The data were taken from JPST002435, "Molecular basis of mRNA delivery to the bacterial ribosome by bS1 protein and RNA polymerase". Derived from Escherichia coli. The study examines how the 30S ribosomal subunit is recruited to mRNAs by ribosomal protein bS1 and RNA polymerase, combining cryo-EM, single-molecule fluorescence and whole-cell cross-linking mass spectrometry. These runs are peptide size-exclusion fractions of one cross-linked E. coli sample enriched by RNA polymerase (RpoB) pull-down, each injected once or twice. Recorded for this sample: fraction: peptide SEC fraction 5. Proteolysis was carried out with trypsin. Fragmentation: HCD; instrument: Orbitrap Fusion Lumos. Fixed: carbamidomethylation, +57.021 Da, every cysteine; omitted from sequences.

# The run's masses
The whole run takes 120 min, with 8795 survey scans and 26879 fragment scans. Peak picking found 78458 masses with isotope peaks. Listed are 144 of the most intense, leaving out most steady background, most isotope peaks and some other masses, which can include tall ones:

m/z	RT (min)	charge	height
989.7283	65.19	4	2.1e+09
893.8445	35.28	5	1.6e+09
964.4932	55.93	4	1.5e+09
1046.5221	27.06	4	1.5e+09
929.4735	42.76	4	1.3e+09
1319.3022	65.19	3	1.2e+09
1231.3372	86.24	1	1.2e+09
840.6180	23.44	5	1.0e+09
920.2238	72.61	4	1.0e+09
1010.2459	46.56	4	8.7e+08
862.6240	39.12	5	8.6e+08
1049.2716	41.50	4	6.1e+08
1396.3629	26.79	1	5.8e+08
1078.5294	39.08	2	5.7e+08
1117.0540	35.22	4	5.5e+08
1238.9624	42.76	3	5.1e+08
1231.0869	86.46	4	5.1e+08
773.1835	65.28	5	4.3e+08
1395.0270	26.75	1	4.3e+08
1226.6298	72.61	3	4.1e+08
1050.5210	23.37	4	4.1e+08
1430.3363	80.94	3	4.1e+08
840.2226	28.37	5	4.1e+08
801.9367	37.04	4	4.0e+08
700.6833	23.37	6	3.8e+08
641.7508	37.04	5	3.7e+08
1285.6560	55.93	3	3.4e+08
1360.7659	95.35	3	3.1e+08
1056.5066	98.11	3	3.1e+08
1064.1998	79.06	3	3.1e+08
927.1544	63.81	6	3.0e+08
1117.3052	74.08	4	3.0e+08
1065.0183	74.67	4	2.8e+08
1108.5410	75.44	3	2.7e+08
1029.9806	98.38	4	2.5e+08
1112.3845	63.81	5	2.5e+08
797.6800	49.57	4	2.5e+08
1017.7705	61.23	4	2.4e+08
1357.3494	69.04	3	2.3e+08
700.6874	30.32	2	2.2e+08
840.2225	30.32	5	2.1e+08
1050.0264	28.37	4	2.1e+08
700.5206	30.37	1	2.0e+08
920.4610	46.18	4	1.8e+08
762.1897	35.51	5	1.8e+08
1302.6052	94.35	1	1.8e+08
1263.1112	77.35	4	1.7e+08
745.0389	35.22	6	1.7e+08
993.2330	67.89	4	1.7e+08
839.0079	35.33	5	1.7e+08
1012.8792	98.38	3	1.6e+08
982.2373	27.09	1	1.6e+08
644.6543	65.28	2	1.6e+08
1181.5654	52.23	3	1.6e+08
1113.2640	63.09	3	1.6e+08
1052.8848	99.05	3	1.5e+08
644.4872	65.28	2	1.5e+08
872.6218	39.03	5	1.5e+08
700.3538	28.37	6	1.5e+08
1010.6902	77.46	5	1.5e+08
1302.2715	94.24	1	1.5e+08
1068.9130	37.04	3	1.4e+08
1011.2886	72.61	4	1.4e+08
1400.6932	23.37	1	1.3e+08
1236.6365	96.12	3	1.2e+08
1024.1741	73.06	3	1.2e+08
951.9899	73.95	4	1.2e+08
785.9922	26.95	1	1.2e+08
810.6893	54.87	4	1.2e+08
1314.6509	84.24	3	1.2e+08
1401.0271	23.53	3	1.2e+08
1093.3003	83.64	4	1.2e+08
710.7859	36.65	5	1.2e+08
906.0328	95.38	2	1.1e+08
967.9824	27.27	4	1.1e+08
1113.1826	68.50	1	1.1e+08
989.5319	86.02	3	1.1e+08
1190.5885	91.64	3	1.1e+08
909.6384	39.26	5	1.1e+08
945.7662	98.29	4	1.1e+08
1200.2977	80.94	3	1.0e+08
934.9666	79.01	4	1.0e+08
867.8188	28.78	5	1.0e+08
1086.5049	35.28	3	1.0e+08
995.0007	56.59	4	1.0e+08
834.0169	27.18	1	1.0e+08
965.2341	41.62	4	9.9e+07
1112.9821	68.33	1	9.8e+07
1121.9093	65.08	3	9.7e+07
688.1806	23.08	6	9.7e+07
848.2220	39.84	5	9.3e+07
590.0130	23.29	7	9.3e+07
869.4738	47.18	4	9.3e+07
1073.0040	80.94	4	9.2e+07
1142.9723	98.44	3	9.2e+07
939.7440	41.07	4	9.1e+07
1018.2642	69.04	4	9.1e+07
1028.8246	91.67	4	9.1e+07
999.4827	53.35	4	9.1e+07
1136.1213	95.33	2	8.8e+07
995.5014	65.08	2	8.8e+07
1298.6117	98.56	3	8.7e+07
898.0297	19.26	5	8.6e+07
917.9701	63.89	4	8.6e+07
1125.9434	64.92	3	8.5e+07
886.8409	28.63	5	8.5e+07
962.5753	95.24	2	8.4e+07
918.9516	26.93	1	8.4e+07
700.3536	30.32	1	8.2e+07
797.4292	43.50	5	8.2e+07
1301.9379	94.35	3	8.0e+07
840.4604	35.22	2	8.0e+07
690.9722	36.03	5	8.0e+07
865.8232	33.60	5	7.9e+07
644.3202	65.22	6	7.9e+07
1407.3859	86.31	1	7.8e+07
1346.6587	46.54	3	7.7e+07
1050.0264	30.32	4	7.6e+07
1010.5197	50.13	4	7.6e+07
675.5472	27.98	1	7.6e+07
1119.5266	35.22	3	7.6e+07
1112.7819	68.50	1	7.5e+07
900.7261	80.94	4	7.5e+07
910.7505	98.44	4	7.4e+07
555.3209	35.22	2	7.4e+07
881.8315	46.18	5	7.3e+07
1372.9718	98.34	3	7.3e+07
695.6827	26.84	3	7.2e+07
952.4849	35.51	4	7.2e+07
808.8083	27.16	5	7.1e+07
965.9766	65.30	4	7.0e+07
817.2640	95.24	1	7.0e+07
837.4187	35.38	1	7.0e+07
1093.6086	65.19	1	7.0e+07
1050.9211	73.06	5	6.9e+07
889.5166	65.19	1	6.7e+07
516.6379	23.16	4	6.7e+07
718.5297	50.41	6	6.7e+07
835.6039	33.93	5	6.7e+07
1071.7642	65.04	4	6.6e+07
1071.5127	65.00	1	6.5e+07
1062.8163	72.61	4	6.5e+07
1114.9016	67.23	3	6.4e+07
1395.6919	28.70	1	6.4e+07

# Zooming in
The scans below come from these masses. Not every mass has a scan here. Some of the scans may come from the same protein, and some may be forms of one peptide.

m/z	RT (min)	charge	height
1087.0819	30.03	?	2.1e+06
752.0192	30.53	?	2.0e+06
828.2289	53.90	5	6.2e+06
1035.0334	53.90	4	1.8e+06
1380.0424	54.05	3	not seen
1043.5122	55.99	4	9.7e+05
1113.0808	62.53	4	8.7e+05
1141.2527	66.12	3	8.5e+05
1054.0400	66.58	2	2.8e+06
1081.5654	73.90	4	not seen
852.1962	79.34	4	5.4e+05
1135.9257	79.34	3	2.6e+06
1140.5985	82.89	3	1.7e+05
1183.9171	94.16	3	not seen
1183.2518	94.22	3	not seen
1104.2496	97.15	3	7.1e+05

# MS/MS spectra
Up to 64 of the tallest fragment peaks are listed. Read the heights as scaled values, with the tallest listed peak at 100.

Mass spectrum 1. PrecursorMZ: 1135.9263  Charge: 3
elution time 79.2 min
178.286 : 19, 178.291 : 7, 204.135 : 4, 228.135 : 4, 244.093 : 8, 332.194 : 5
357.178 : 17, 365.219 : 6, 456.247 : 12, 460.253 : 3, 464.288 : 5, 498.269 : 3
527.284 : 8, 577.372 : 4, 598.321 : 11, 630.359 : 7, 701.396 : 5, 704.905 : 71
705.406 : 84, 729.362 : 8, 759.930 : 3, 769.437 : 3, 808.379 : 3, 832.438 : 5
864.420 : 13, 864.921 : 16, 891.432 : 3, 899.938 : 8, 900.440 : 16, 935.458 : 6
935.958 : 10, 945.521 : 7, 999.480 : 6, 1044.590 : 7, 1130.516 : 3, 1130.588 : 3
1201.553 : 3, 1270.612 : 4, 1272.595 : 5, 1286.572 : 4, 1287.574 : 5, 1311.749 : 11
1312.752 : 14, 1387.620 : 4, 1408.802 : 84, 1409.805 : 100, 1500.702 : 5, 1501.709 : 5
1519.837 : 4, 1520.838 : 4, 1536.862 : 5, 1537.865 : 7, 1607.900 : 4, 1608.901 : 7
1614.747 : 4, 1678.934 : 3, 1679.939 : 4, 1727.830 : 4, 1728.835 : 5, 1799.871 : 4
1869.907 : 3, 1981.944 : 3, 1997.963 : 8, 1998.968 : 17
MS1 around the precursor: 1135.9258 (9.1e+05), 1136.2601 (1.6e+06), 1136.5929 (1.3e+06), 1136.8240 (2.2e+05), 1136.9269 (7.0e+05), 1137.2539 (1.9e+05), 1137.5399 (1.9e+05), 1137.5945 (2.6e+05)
Assignments: 204.14 y2; 332.19 y4; 460.25 y5; 630.36 y7; 701.40 y8; 832.44 y9; 945.52 y10; 1044.59 y11; 1311.75 y14; 1408.80 y15; 704.91 y15 2+; 1536.86 y16; 1607.90 y17; 1678.93 y18; 244.09 b2; 357.18 b3; 456.25 b4; 527.28 b5; 598.32 b6; 729.36 b7; 1286.57 b12; 1387.62 b13; 1500.70 b14; 1614.75 b15; 1727.83 b16; 1869.91 b18; 1997.96 b19; 1519.84 y16-NH3; 228.14 internal-LN; 365.22 internal-PPAV; 464.29 internal-PPAVV; 577.37 internal-PPAVVL; 705.41 y15 2+ isotope; 1287.57 b12 isotope; 1312.75 y14 isotope; 1409.81 y15 isotope; 1501.71 b14 isotope; 1520.84 y16-NH3 isotope; 1537.87 y16 isotope; 1608.90 y17 isotope; 1679.94 y18 isotope; 1728.84 b16 isotope; 1998.97 b19 isotope
Candidate sequences:
* NELVAAMGEENQTLNLAAQPPAVVLMAGLQGAGK: very high
Source protein: Signal recognition particle protein (ffh, P0AGD9)

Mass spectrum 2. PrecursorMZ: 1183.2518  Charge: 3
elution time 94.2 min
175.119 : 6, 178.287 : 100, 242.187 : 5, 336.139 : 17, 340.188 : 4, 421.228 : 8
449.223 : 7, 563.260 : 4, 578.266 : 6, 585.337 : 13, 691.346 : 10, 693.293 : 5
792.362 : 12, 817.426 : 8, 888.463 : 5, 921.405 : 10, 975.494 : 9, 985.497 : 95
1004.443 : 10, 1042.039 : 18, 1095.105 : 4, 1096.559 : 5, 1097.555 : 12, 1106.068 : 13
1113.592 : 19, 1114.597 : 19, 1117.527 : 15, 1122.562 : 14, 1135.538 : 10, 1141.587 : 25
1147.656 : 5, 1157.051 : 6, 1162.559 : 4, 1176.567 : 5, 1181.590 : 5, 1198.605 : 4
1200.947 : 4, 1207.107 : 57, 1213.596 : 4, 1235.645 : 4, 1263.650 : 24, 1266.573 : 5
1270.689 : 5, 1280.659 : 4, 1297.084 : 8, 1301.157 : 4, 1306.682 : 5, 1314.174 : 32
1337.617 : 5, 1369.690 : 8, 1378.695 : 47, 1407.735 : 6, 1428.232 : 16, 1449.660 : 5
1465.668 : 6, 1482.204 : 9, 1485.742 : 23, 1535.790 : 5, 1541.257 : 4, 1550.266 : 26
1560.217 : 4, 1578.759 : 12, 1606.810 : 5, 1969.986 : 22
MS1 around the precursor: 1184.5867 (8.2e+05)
Assignments: 175.12 y1; 585.34 y5; 817.43 y7; 888.46 y8; 975.49 y9; 1122.56 y10; 1235.65 y11; 1306.68 y12; 1407.74 y13; 1535.79 y14; 1969.99 y18; 985.50 y18 2+; 1042.04 y19 2+; 1106.07 y20 2+; 1141.59 y21 2+; 1207.11 y22 2+; 1263.65 y23 2+; 1314.17 y24 2+; 1378.70 y25 2+; 1428.23 y26 2+; 1485.74 y27 2+; 1550.27 y28 2+; 1606.81 y29 2+; 336.14 b3; 449.22 b4; 578.27 b5; 693.29 b6; 792.36 b7; 921.41 b8; 1135.54 b10; 1266.57 b11; 1337.62 b12; 1465.67 b13; 1578.76 b14; 1157.05 b21 2+; 1213.60 b22 2+; 1482.20 b27 2+; 1097.56 y20-NH3 2+; 1369.69 y25-H2O 2+; 1541.26 y28-H2O 2+; 1004.44 b9-H2O; 1117.53 b10-H2O; 421.23 a4; 563.26 internal-PE[Methyl]GHQ
Candidate sequences:
* MGFIEDVETIMAQIPE[Methyl]GHQTALFSATMPEAIR: high
Source protein: ATP-dependent RNA helicase DeaD (deaD, Q8XA87)

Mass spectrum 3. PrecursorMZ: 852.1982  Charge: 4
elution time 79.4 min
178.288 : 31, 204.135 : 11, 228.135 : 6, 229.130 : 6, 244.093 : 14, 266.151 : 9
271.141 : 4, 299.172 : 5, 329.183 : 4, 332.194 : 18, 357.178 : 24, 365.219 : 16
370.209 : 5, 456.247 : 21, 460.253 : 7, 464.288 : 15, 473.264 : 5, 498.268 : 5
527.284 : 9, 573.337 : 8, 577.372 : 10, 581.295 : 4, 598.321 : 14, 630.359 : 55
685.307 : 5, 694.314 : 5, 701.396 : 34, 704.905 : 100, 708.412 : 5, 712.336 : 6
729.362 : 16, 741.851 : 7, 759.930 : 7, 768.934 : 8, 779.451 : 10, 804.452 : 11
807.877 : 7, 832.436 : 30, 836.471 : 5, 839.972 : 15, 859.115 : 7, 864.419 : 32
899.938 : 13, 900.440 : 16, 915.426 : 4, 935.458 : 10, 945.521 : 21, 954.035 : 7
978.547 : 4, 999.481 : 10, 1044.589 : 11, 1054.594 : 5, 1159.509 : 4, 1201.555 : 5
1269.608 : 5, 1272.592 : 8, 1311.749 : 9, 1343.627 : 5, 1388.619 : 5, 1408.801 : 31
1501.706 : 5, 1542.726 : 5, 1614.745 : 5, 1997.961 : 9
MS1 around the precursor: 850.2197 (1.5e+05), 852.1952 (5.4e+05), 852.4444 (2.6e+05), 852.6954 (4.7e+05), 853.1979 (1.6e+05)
Same neutral mass as scan 1, at another charge and at about the same time. The peaks in common include that scan's y7, y8, y9, y10, y11, y14, y15 and y15 2+.
Assignments: 204.14 y2; 332.19 y4; 460.25 y5; 573.34 y6; 630.36 y7; 701.40 y8; 832.44 y9; 945.52 y10; 473.26 y10 2+; 1044.59 y11; 1311.75 y14; 1408.80 y15; 704.91 y15 2+; 768.93 y16 2+; 804.45 y17 2+; 839.97 y18 2+; 244.09 b2; 357.18 b3; 456.25 b4; 527.28 b5; 598.32 b6; 729.36 b7; 915.43 b9; 1614.75 b15; 1997.96 b19; 581.30 b6-NH3; 712.34 b7-NH3; 329.18 a3; 228.14 internal-LN; 266.15 internal-PPA; 271.14 internal-AAQ; 299.17 internal-NLA; 365.22 internal-PPAV; 370.21 internal-NLAA; 464.29 internal-PPAVV; 577.37 internal-PPAVVL
Candidate sequences:
* NELVAAMGEENQTLNLAAQPPAVVLMAGLQGAGK: very high
Source protein: Signal recognition particle protein (ffh, P0AGD9)

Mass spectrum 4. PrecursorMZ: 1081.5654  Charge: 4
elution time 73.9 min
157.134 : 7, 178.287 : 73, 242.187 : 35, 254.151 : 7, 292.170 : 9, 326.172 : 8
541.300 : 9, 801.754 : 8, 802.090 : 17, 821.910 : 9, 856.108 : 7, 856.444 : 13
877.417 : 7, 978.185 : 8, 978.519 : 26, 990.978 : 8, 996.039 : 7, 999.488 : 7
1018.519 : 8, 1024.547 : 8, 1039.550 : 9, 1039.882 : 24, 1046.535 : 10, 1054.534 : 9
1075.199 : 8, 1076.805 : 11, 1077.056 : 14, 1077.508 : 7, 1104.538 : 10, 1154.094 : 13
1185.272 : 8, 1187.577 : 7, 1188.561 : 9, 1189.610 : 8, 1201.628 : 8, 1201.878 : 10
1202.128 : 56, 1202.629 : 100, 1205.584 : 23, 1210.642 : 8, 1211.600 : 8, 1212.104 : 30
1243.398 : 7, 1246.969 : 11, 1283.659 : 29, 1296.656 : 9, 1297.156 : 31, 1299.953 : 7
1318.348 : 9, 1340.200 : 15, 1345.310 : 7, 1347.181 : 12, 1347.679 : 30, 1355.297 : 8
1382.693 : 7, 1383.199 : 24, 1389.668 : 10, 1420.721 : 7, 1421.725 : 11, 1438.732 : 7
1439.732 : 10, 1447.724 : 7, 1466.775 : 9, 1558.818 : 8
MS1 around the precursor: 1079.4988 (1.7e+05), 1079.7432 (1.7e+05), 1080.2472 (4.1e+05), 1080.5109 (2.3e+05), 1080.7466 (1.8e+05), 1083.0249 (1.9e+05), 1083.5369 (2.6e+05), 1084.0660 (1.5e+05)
Assignments: 1018.52 y9; 1046.54 y18 2+; 1202.13 y21 2+; 801.75 y21 3+; 1283.66 y22 2+; 856.11 y22 3+; 1340.20 y23 2+; 1466.78 y26 2+; 978.19 y26 3+; 1558.82 y28 2+; 1039.55 y28 3+; 541.30 b5; 1104.54 b10; 1205.58 b11; 1389.67 b13; 1187.58 b11-H2O; 1188.56 b11-NH3; 157.13 a2; 1076.81 precursor-NH3 4+; 254.15 internal-PGV; 802.09 y21 3+ isotope; 856.44 y22 3+ isotope; 978.52 y26 3+ isotope; 1039.88 y28 3+ isotope; 1077.06 precursor-NH3 4+ isotope; 1202.63 y21 2+ isotope
Candidate sequences:
* AIENLTQGNYTPSPGVIYPTLDFLQEQSLITIREEEGGK selected as M+2: low
Source protein: Transcriptional regulator YqjI (yqjI, P64588), if the peptide is right

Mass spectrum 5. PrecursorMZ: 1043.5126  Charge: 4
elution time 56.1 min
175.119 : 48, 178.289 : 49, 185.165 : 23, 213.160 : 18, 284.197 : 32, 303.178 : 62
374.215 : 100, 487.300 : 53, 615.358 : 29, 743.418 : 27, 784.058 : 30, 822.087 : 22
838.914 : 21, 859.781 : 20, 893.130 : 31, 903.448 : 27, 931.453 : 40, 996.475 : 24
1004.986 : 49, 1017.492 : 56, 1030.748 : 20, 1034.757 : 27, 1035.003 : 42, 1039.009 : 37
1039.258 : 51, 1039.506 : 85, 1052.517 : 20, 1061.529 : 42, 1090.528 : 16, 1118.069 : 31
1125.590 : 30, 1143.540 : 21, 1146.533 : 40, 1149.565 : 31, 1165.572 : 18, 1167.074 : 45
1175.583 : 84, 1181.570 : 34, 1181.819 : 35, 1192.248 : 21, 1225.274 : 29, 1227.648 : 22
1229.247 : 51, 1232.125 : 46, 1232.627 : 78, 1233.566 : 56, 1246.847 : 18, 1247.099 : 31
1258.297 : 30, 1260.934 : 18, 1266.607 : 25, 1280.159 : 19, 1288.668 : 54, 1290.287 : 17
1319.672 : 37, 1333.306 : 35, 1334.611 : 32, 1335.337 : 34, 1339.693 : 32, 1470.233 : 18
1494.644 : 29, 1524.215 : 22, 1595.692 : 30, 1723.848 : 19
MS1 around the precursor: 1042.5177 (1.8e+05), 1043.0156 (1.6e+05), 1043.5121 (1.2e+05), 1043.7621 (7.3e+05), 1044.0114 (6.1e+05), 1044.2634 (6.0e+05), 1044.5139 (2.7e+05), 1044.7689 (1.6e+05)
Assignments: 175.12 y1; 303.18 y2; 374.22 y3; 487.30 y4; 615.36 y5; 743.42 y6; 903.45 y7; 1017.49 y8; 1146.53 y9; 1233.57 y10; 1334.61 y11; 1494.64 y12; 1595.69 y13; 931.45 b16 2+; 1004.99 b17 2+; 1061.53 b18 2+; 1118.07 b19 2+; 1175.58 b20 2+; 784.06 b20 3+; 1232.13 b21 2+; 1288.67 b22 2+; 893.13 b23 3+; 1143.54 b29 3+; 1266.61 b32 3+; 1290.29 b33 3+; 996.48 b17-NH3 2+; 1052.52 b18-H2O 2+; 1167.07 b20-NH3 2+; 1280.16 b22-NH3 2+; 1039.01 precursor-H2O 4+; 1039.26 precursor-NH3 4+; 1039.51 precursor-NH3 4+ isotope; 1232.63 b21 2+ isotope
Candidate sequences:
* QVASHINEETGRQPQWFILDLLTCTSENCQQLAQR: very high
Source protein: Uncharacterized oxidoreductase YciK (yciK, P31808)

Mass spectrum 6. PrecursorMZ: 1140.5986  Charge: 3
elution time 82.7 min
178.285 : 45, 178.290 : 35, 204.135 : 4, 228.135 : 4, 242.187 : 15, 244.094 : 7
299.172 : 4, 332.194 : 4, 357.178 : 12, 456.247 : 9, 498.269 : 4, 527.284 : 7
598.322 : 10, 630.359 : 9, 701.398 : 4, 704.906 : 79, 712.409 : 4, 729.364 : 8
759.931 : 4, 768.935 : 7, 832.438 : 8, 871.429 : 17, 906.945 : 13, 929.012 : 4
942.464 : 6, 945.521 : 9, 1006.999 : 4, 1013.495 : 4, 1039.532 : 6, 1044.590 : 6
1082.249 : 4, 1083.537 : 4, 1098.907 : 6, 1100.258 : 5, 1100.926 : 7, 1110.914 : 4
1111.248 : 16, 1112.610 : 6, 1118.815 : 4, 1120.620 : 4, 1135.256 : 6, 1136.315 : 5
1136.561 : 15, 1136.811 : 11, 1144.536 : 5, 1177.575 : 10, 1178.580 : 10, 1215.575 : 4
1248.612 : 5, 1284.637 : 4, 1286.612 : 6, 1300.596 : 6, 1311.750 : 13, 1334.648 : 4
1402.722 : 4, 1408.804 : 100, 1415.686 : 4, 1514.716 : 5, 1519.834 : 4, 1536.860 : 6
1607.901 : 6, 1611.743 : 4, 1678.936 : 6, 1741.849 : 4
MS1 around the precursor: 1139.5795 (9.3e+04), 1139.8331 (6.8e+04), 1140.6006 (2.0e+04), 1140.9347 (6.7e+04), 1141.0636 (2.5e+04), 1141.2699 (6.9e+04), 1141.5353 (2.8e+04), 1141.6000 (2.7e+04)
Assignments: 204.14 y2; 332.19 y4; 630.36 y7; 701.40 y8; 832.44 y9; 945.52 y10; 1044.59 y11; 1311.75 y14; 1408.80 y15; 704.91 y15 2+; 1536.86 y16; 768.94 y16 2+; 1607.90 y17; 1678.94 y18; 244.09 b2; 357.18 b3; 456.25 b4; 527.28 b5; 598.32 b6; 729.36 b7; 1300.60 b12; 1514.72 b14; 1741.85 b16; 1519.83 y16-NH3; 1402.72 y28-H2O 2+; 1611.74 b15-NH3; 228.14 internal-LN; 299.17 internal-NLA
Candidate sequences:
* NELVAAMGE[Methyl]ENQTLNLAAQPPAVVLMAGLQGAGK: low
* NELVAAMGEE[Methyl]NQTLNLAAQPPAVVLMAGLQGAGK: low
Source protein: Signal recognition particle protein (ffh, P0AGD9)

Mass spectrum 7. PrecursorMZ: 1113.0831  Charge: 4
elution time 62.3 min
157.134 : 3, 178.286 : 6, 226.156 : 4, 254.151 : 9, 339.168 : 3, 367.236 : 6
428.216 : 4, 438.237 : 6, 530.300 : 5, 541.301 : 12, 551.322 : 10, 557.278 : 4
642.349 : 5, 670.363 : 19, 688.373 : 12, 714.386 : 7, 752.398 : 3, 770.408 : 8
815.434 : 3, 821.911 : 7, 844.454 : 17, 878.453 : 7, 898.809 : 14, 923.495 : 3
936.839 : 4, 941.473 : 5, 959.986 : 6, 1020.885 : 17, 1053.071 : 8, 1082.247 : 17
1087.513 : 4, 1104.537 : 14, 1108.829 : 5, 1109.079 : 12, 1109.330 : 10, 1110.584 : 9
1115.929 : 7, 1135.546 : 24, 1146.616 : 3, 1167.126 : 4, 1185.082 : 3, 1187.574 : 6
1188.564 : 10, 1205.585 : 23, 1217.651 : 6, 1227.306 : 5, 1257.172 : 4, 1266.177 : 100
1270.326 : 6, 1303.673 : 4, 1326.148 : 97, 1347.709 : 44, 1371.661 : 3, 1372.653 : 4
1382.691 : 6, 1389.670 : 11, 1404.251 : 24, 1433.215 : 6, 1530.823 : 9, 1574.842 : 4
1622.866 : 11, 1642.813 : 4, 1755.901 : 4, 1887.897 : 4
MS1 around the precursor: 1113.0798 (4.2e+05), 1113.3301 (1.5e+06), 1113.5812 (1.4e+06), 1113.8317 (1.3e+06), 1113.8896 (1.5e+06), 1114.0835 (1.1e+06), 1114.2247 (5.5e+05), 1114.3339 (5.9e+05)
Assignments: 1146.62 y10; 1053.07 y18 2+; 1110.58 y19 2+; 1167.13 y20 2+; 1217.65 y21 2+; 1266.18 y22 2+; 844.45 y22 3+; 1347.71 y23 2+; 898.81 y23 3+; 1404.25 y24 2+; 1530.82 y27 2+; 1020.89 y27 3+; 1622.87 y29 2+; 1082.25 y29 3+; 1115.93 y30 3+; 1227.31 y33 3+; 1303.67 y35 3+; 428.22 b4; 541.30 b5; 642.35 b6; 770.41 b7; 941.47 b9; 1104.54 b10; 1205.59 b11; 1389.67 b13; 1642.81 b16; 1755.90 b17; 1257.17 y22-H2O 2+; 752.40 b7-H2O; 1087.51 b10-NH3; 1187.57 b11-H2O; 1188.56 b11-NH3; 1371.66 b13-H2O; 1372.65 b13-NH3; 157.13 a2; 1108.83 precursor-NH3 4+; 254.15 internal-PGV; 339.17 internal-PSPG; 367.24 internal-PGVI; 438.24 internal-PSPGV; 530.30 internal-PGVIY; 551.32 internal-PSPGVI; 1109.08 precursor-NH3 4+ isotope; 1109.33 precursor-NH3 4+ 2nd isotope
Candidate sequences:
* AIENLTQGNYTPSPGVIYPTLDFLQEQSLITIREEEGGKK: high
Source protein: Transcriptional regulator YqjI (yqjI, P64588)

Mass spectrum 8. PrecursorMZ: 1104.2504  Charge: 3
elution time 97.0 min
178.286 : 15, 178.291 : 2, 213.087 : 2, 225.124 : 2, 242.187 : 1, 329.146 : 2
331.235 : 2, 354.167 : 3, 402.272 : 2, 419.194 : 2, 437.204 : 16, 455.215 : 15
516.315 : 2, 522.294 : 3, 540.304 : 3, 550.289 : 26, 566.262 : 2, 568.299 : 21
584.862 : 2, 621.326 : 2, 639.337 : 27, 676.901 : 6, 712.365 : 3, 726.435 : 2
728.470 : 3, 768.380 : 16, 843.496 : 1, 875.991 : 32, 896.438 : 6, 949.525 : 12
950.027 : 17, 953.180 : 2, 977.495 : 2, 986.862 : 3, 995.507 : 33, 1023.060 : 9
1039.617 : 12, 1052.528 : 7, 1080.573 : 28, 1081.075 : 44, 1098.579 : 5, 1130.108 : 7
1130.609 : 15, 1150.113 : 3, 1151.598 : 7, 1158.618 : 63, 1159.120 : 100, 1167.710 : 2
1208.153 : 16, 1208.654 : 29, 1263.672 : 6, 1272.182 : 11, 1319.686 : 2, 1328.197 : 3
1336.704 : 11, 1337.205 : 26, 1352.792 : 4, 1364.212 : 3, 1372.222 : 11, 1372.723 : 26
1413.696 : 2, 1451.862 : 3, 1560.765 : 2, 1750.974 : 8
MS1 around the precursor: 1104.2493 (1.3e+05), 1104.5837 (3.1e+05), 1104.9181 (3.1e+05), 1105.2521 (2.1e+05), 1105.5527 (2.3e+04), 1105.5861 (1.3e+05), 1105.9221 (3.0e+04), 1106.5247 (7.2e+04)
Assignments: 331.24 y3; 402.27 y4; 516.32 y5; 728.47 y7; 843.50 y8; 1039.62 y10; 1167.71 y11; 1352.79 y13; 676.90 y13 2+; 1451.86 y14; 726.44 y14 2+; 1750.97 y17; 875.99 y17 2+; 949.53 y18 2+; 1023.06 y19 2+; 1080.57 y20 2+; 1130.11 y21 2+; 1158.62 y22 2+; 1208.15 y23 2+; 1272.18 y24 2+; 1336.70 y25 2+; 1372.22 y26 2+; 225.12 b2; 354.17 b3; 455.22 b4; 568.30 b5; 639.34 b6; 768.38 b7; 896.44 b8; 995.51 b9; 1052.53 b10; 1151.60 b11; 1413.70 b13; 1560.77 b14; 242.19 y2-H2O; 1150.11 y22-NH3 2+; 1263.67 y24-NH3 2+; 1328.20 y25-NH3 2+; 437.20 b4-H2O; 550.29 b5-H2O; 621.33 b6-H2O; 977.50 b9-H2O; 540.30 a5; 1098.58 precursor-NH3 3+; 329.15 internal-AEQ; 419.19 internal-GVDF; 950.03 y18 2+ isotope; 1081.08 y20 2+ isotope; 1130.61 y21 2+ isotope; 1159.12 y22 2+ isotope; 1208.65 y23 2+ isotope; 1337.21 y25 2+ isotope; 1372.72 y26 2+ isotope
Candidate sequences:
* [Gln->pyro-Glu]-QLETLAEQVGVDFFPSDVGQKPVDIVNAALK: very high
Source protein: Signal recognition particle protein (ffh, P0AGD9)

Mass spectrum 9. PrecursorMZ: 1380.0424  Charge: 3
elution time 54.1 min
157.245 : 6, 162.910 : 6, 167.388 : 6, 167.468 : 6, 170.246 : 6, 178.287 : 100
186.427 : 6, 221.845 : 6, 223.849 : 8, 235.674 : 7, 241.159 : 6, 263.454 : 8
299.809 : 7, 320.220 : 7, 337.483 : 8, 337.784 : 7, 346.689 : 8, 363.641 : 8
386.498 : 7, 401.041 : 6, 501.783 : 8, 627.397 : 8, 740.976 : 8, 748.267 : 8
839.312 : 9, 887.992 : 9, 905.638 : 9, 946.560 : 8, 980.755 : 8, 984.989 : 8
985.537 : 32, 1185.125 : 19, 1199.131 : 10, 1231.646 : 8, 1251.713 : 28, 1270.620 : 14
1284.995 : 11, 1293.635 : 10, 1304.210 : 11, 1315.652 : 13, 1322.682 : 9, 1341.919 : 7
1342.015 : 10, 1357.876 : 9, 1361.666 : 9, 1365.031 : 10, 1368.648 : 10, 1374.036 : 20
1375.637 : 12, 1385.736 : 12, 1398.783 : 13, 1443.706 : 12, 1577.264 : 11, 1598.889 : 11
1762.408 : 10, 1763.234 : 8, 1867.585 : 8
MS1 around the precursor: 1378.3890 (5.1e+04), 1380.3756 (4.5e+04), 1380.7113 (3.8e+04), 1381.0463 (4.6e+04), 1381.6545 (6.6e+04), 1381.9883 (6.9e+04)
Assignments: 627.40 y5; 1251.71 y11; 1398.78 y12; 1598.89 y14; 1304.21 y23 2+; 1385.74 y24 2+; 1762.41 y30 2+; 1285.00 y33 3+; 1368.65 b12; 1270.62 b22 2+; 1361.67 b24-H2O 2+; 1374.04 precursor-H2O 3+
Candidate sequences:
* GLDSNKDQSYFLYTLSHEQ[Deamidated]IAQSLFPVGELEKPQVR: very low
* GLDSNKDQSYFLYTLSHEQIAQ[Deamidated]SLFPVGELEKPQVR: very low
* GLDSNKDQSYFLYTLSHEQIAQSLFPVGELEKPQVR selected as M+1: very low
Source protein: tRNA-specific 2-thiouridylase MnmA (mnmA, Q8X735), if the peptide is right

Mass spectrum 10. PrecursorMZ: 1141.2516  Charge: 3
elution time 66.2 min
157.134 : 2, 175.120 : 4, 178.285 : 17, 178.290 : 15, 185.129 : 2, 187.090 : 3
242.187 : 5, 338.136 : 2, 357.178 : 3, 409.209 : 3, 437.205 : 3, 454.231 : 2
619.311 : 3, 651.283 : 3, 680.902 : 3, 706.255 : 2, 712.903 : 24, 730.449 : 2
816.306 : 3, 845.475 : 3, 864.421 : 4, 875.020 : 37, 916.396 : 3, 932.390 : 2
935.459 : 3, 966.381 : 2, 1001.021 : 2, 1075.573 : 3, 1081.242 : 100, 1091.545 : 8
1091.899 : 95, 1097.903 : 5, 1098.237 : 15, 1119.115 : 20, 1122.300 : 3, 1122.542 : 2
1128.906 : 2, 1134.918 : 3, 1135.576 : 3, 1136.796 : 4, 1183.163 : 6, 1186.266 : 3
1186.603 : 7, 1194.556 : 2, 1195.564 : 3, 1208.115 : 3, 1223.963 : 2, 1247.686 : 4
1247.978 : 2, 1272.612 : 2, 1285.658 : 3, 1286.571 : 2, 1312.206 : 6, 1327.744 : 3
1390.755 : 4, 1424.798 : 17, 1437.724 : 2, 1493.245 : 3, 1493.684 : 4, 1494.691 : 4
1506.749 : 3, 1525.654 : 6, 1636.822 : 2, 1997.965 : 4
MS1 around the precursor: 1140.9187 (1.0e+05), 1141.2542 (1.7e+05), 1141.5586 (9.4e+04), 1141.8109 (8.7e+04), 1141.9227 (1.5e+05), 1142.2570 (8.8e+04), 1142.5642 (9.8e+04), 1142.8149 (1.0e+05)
Relative to scan 3, this peptide measures about 15.97 Da heavier. Shared peaks include scan 3's b3 and b19. Moved by the same mass, divided by the ion's charge: scan 3's y14 to 1327.74, y15 to 1424.80, y15 2+ to 712.90.
Assignments: 1327.74 y14; 1424.80 y15; 712.90 y15 2+; 357.18 b3; 1286.57 b12; 1997.97 b19; 680.90 y15-CH4SO 2+; 1135.58 precursor-NH3 3+
Candidate sequences:
* NELVAAMGEENQTLNLAAQPPAVVLM[Oxidation]AGLQGAGK: low
Source protein: Signal recognition particle protein (ffh, P0AGD9), if the peptide is right

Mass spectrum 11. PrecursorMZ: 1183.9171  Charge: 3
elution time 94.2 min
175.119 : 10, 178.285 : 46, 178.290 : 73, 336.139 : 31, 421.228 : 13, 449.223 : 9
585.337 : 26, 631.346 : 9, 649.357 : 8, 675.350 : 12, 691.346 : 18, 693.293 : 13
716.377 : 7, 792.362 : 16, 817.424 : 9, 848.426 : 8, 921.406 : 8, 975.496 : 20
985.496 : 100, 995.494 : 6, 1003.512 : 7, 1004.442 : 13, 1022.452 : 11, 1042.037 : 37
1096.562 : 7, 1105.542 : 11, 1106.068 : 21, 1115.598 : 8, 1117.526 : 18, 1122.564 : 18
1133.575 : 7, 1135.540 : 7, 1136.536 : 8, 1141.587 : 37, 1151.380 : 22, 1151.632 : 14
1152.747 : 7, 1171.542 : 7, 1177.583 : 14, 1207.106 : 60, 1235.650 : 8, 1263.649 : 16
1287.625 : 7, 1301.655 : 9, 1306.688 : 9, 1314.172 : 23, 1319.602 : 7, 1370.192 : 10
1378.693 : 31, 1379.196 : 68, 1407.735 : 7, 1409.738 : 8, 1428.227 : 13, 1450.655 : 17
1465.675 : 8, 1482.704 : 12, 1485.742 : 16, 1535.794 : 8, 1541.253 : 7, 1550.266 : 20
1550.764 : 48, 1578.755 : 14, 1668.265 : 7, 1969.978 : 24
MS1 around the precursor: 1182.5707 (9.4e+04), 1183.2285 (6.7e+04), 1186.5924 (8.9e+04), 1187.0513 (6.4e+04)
Relative to scan 2, the neutral mass is about 2.00 Da heavier. The peaks in common include scan 2's y5, y7, y9, y10, y11, y12, y13 and y14.
Assignments: 175.12 y1; 585.34 y5; 716.38 y6; 817.42 y7; 975.50 y9; 1122.56 y10; 1235.65 y11; 1306.69 y12; 1407.74 y13; 1535.79 y14; 336.14 b3; 449.22 b4; 693.29 b6; 792.36 b7; 921.41 b8; 1022.45 b9; 1135.54 b10; 1105.54 y10-NH3; 1004.44 b9-H2O; 1117.53 b10-H2O; 421.23 a4; 1136.54 b10 isotope
Candidate sequences:
* MGFIEDVETIM[Oxidation]AQIPEGHQTALFSATMPEAIR: high
* MGFIEDVETIMAQIPEGH[Oxidation]QTALFSATMPEAIR: very low
* MGFIEDVETIMAQIP[Oxidation]EGHQTALFSATMPEAIR: very low
Source protein: ATP-dependent RNA helicase DeaD (deaD, Q8XA87)

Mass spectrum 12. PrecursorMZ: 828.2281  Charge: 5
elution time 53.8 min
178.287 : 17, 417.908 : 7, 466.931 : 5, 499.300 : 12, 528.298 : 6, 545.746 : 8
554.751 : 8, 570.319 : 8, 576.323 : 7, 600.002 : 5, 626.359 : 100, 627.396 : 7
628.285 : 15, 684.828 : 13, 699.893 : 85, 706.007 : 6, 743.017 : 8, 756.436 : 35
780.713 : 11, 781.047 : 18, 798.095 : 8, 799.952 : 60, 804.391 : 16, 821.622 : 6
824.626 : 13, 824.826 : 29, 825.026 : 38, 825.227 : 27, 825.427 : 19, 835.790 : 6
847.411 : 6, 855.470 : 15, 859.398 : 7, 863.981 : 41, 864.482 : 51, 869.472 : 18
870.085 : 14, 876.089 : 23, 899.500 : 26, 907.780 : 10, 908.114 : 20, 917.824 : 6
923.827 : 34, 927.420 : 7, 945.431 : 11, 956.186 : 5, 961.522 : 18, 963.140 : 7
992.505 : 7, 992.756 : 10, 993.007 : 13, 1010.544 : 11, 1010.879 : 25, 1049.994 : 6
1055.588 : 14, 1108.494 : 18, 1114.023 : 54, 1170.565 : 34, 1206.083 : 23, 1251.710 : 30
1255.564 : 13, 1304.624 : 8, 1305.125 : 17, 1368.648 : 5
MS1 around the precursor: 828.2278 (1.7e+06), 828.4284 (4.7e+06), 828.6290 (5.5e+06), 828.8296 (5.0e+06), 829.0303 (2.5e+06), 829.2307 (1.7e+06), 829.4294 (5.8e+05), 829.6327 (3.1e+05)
Assignments: 499.30 y4; 627.40 y5; 756.44 y6; 1055.59 y9; 528.30 y9 2+; 1251.71 y11; 626.36 y11 2+; 417.91 y11 3+; 699.89 y12 2+; 466.93 y12 3+; 799.95 y14 2+; 863.98 y15 2+; 576.32 y15 3+; 899.50 y16 2+; 600.00 y16 3+; 798.10 y21 3+; 835.79 y22 3+; 869.47 y23 3+; 923.83 y24 3+; 961.52 y25 3+; 1010.54 y26 3+; 945.43 b9; 1108.49 b10; 554.75 b10 2+; 1255.56 b11; 628.29 b11 2+; 1368.65 b12; 684.83 b12 2+; 1049.99 b18 2+; 1114.02 b19 2+; 743.02 b19 3+; 1170.57 b20 2+; 780.71 b20 3+; 1206.08 b21 2+; 804.39 b21 3+; 876.09 b23 3+; 855.47 y15-NH3 2+; 927.42 b9-H2O; 545.75 b10-H2O 2+; 1304.62 b23-H2O 2+; 1305.13 b23-NH3 2+; 824.63 precursor-H2O 5+; 824.83 precursor-NH3 5+; 781.05 b20 3+ isotope; 825.03 precursor-NH3 5+ isotope; 825.23 precursor-NH3 5+ 2nd isotope; 825.43 precursor-NH3 5+ 3rd isotope; 864.48 y15 2+ isotope; 1010.88 y26 3+ isotope
Candidate sequences:
* GLDSNKDQSYFLYTLSHEQIAQSLFPVGELEKPQVR: very high
Source protein: tRNA-specific 2-thiouridylase MnmA (mnmA, Q8X735)

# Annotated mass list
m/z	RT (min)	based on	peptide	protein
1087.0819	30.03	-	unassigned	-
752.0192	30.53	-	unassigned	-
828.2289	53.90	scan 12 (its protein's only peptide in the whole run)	GLDSNKDQSYFLYTLSHEQIAQSLFPVGELEKPQVR	mnmA (rests on one peptide)
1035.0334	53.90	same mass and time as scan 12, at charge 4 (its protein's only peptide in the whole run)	GLDSNKDQSYFLYTLSHEQIAQSLFPVGELEKPQVR	mnmA (rests on one peptide)
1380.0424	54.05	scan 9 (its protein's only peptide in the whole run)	GLDSNKDQSYFLYTLSHEQ[Deamidated]IAQSLFPVGELEKPQVR (only a guess)	mnmA, if the peptide is right (rests on one peptide)
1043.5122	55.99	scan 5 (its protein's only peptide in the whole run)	QVASHINEETGRQPQWFILDLLTCTSENCQQLAQR	yciK (rests on one peptide)
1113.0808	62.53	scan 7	AIENLTQGNYTPSPGVIYPTLDFLQEQSLITIREEEGGKK	yqjI
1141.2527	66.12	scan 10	NELVAAMGEENQTLNLAAQPPAVVLM[Oxidation]AGLQGAGK (uncertain)	ffh, if the peptide is right
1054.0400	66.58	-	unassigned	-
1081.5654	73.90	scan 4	AIENLTQGNYTPSPGVIYPTLDFLQEQSLITIREEEGGK selected as M+2 (uncertain)	yqjI, if the peptide is right
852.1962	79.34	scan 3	NELVAAMGEENQTLNLAAQPPAVVLMAGLQGAGK	ffh
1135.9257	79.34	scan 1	NELVAAMGEENQTLNLAAQPPAVVLMAGLQGAGK	ffh
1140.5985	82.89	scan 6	NELVAAMGE[Methyl]ENQTLNLAAQPPAVVLMAGLQGAGK (site uncertain)	ffh
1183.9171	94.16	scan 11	MGFIEDVETIM[Oxidation]AQIPEGHQTALFSATMPEAIR (site uncertain)	deaD
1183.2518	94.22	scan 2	MGFIEDVETIMAQIPE[Methyl]GHQTALFSATMPEAIR	deaD
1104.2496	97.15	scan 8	[Gln->pyro-Glu]-QLETLAEQVGVDFFPSDVGQKPVDIVNAALK	ffh

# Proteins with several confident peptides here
- Scans 1, 3, 6 and 8: 2 peptides of Signal recognition particle protein (ffh, P0AGD9). These scans cover residues 80-113 and 147-177 of its 453 residues. Scan 10 may belong here too.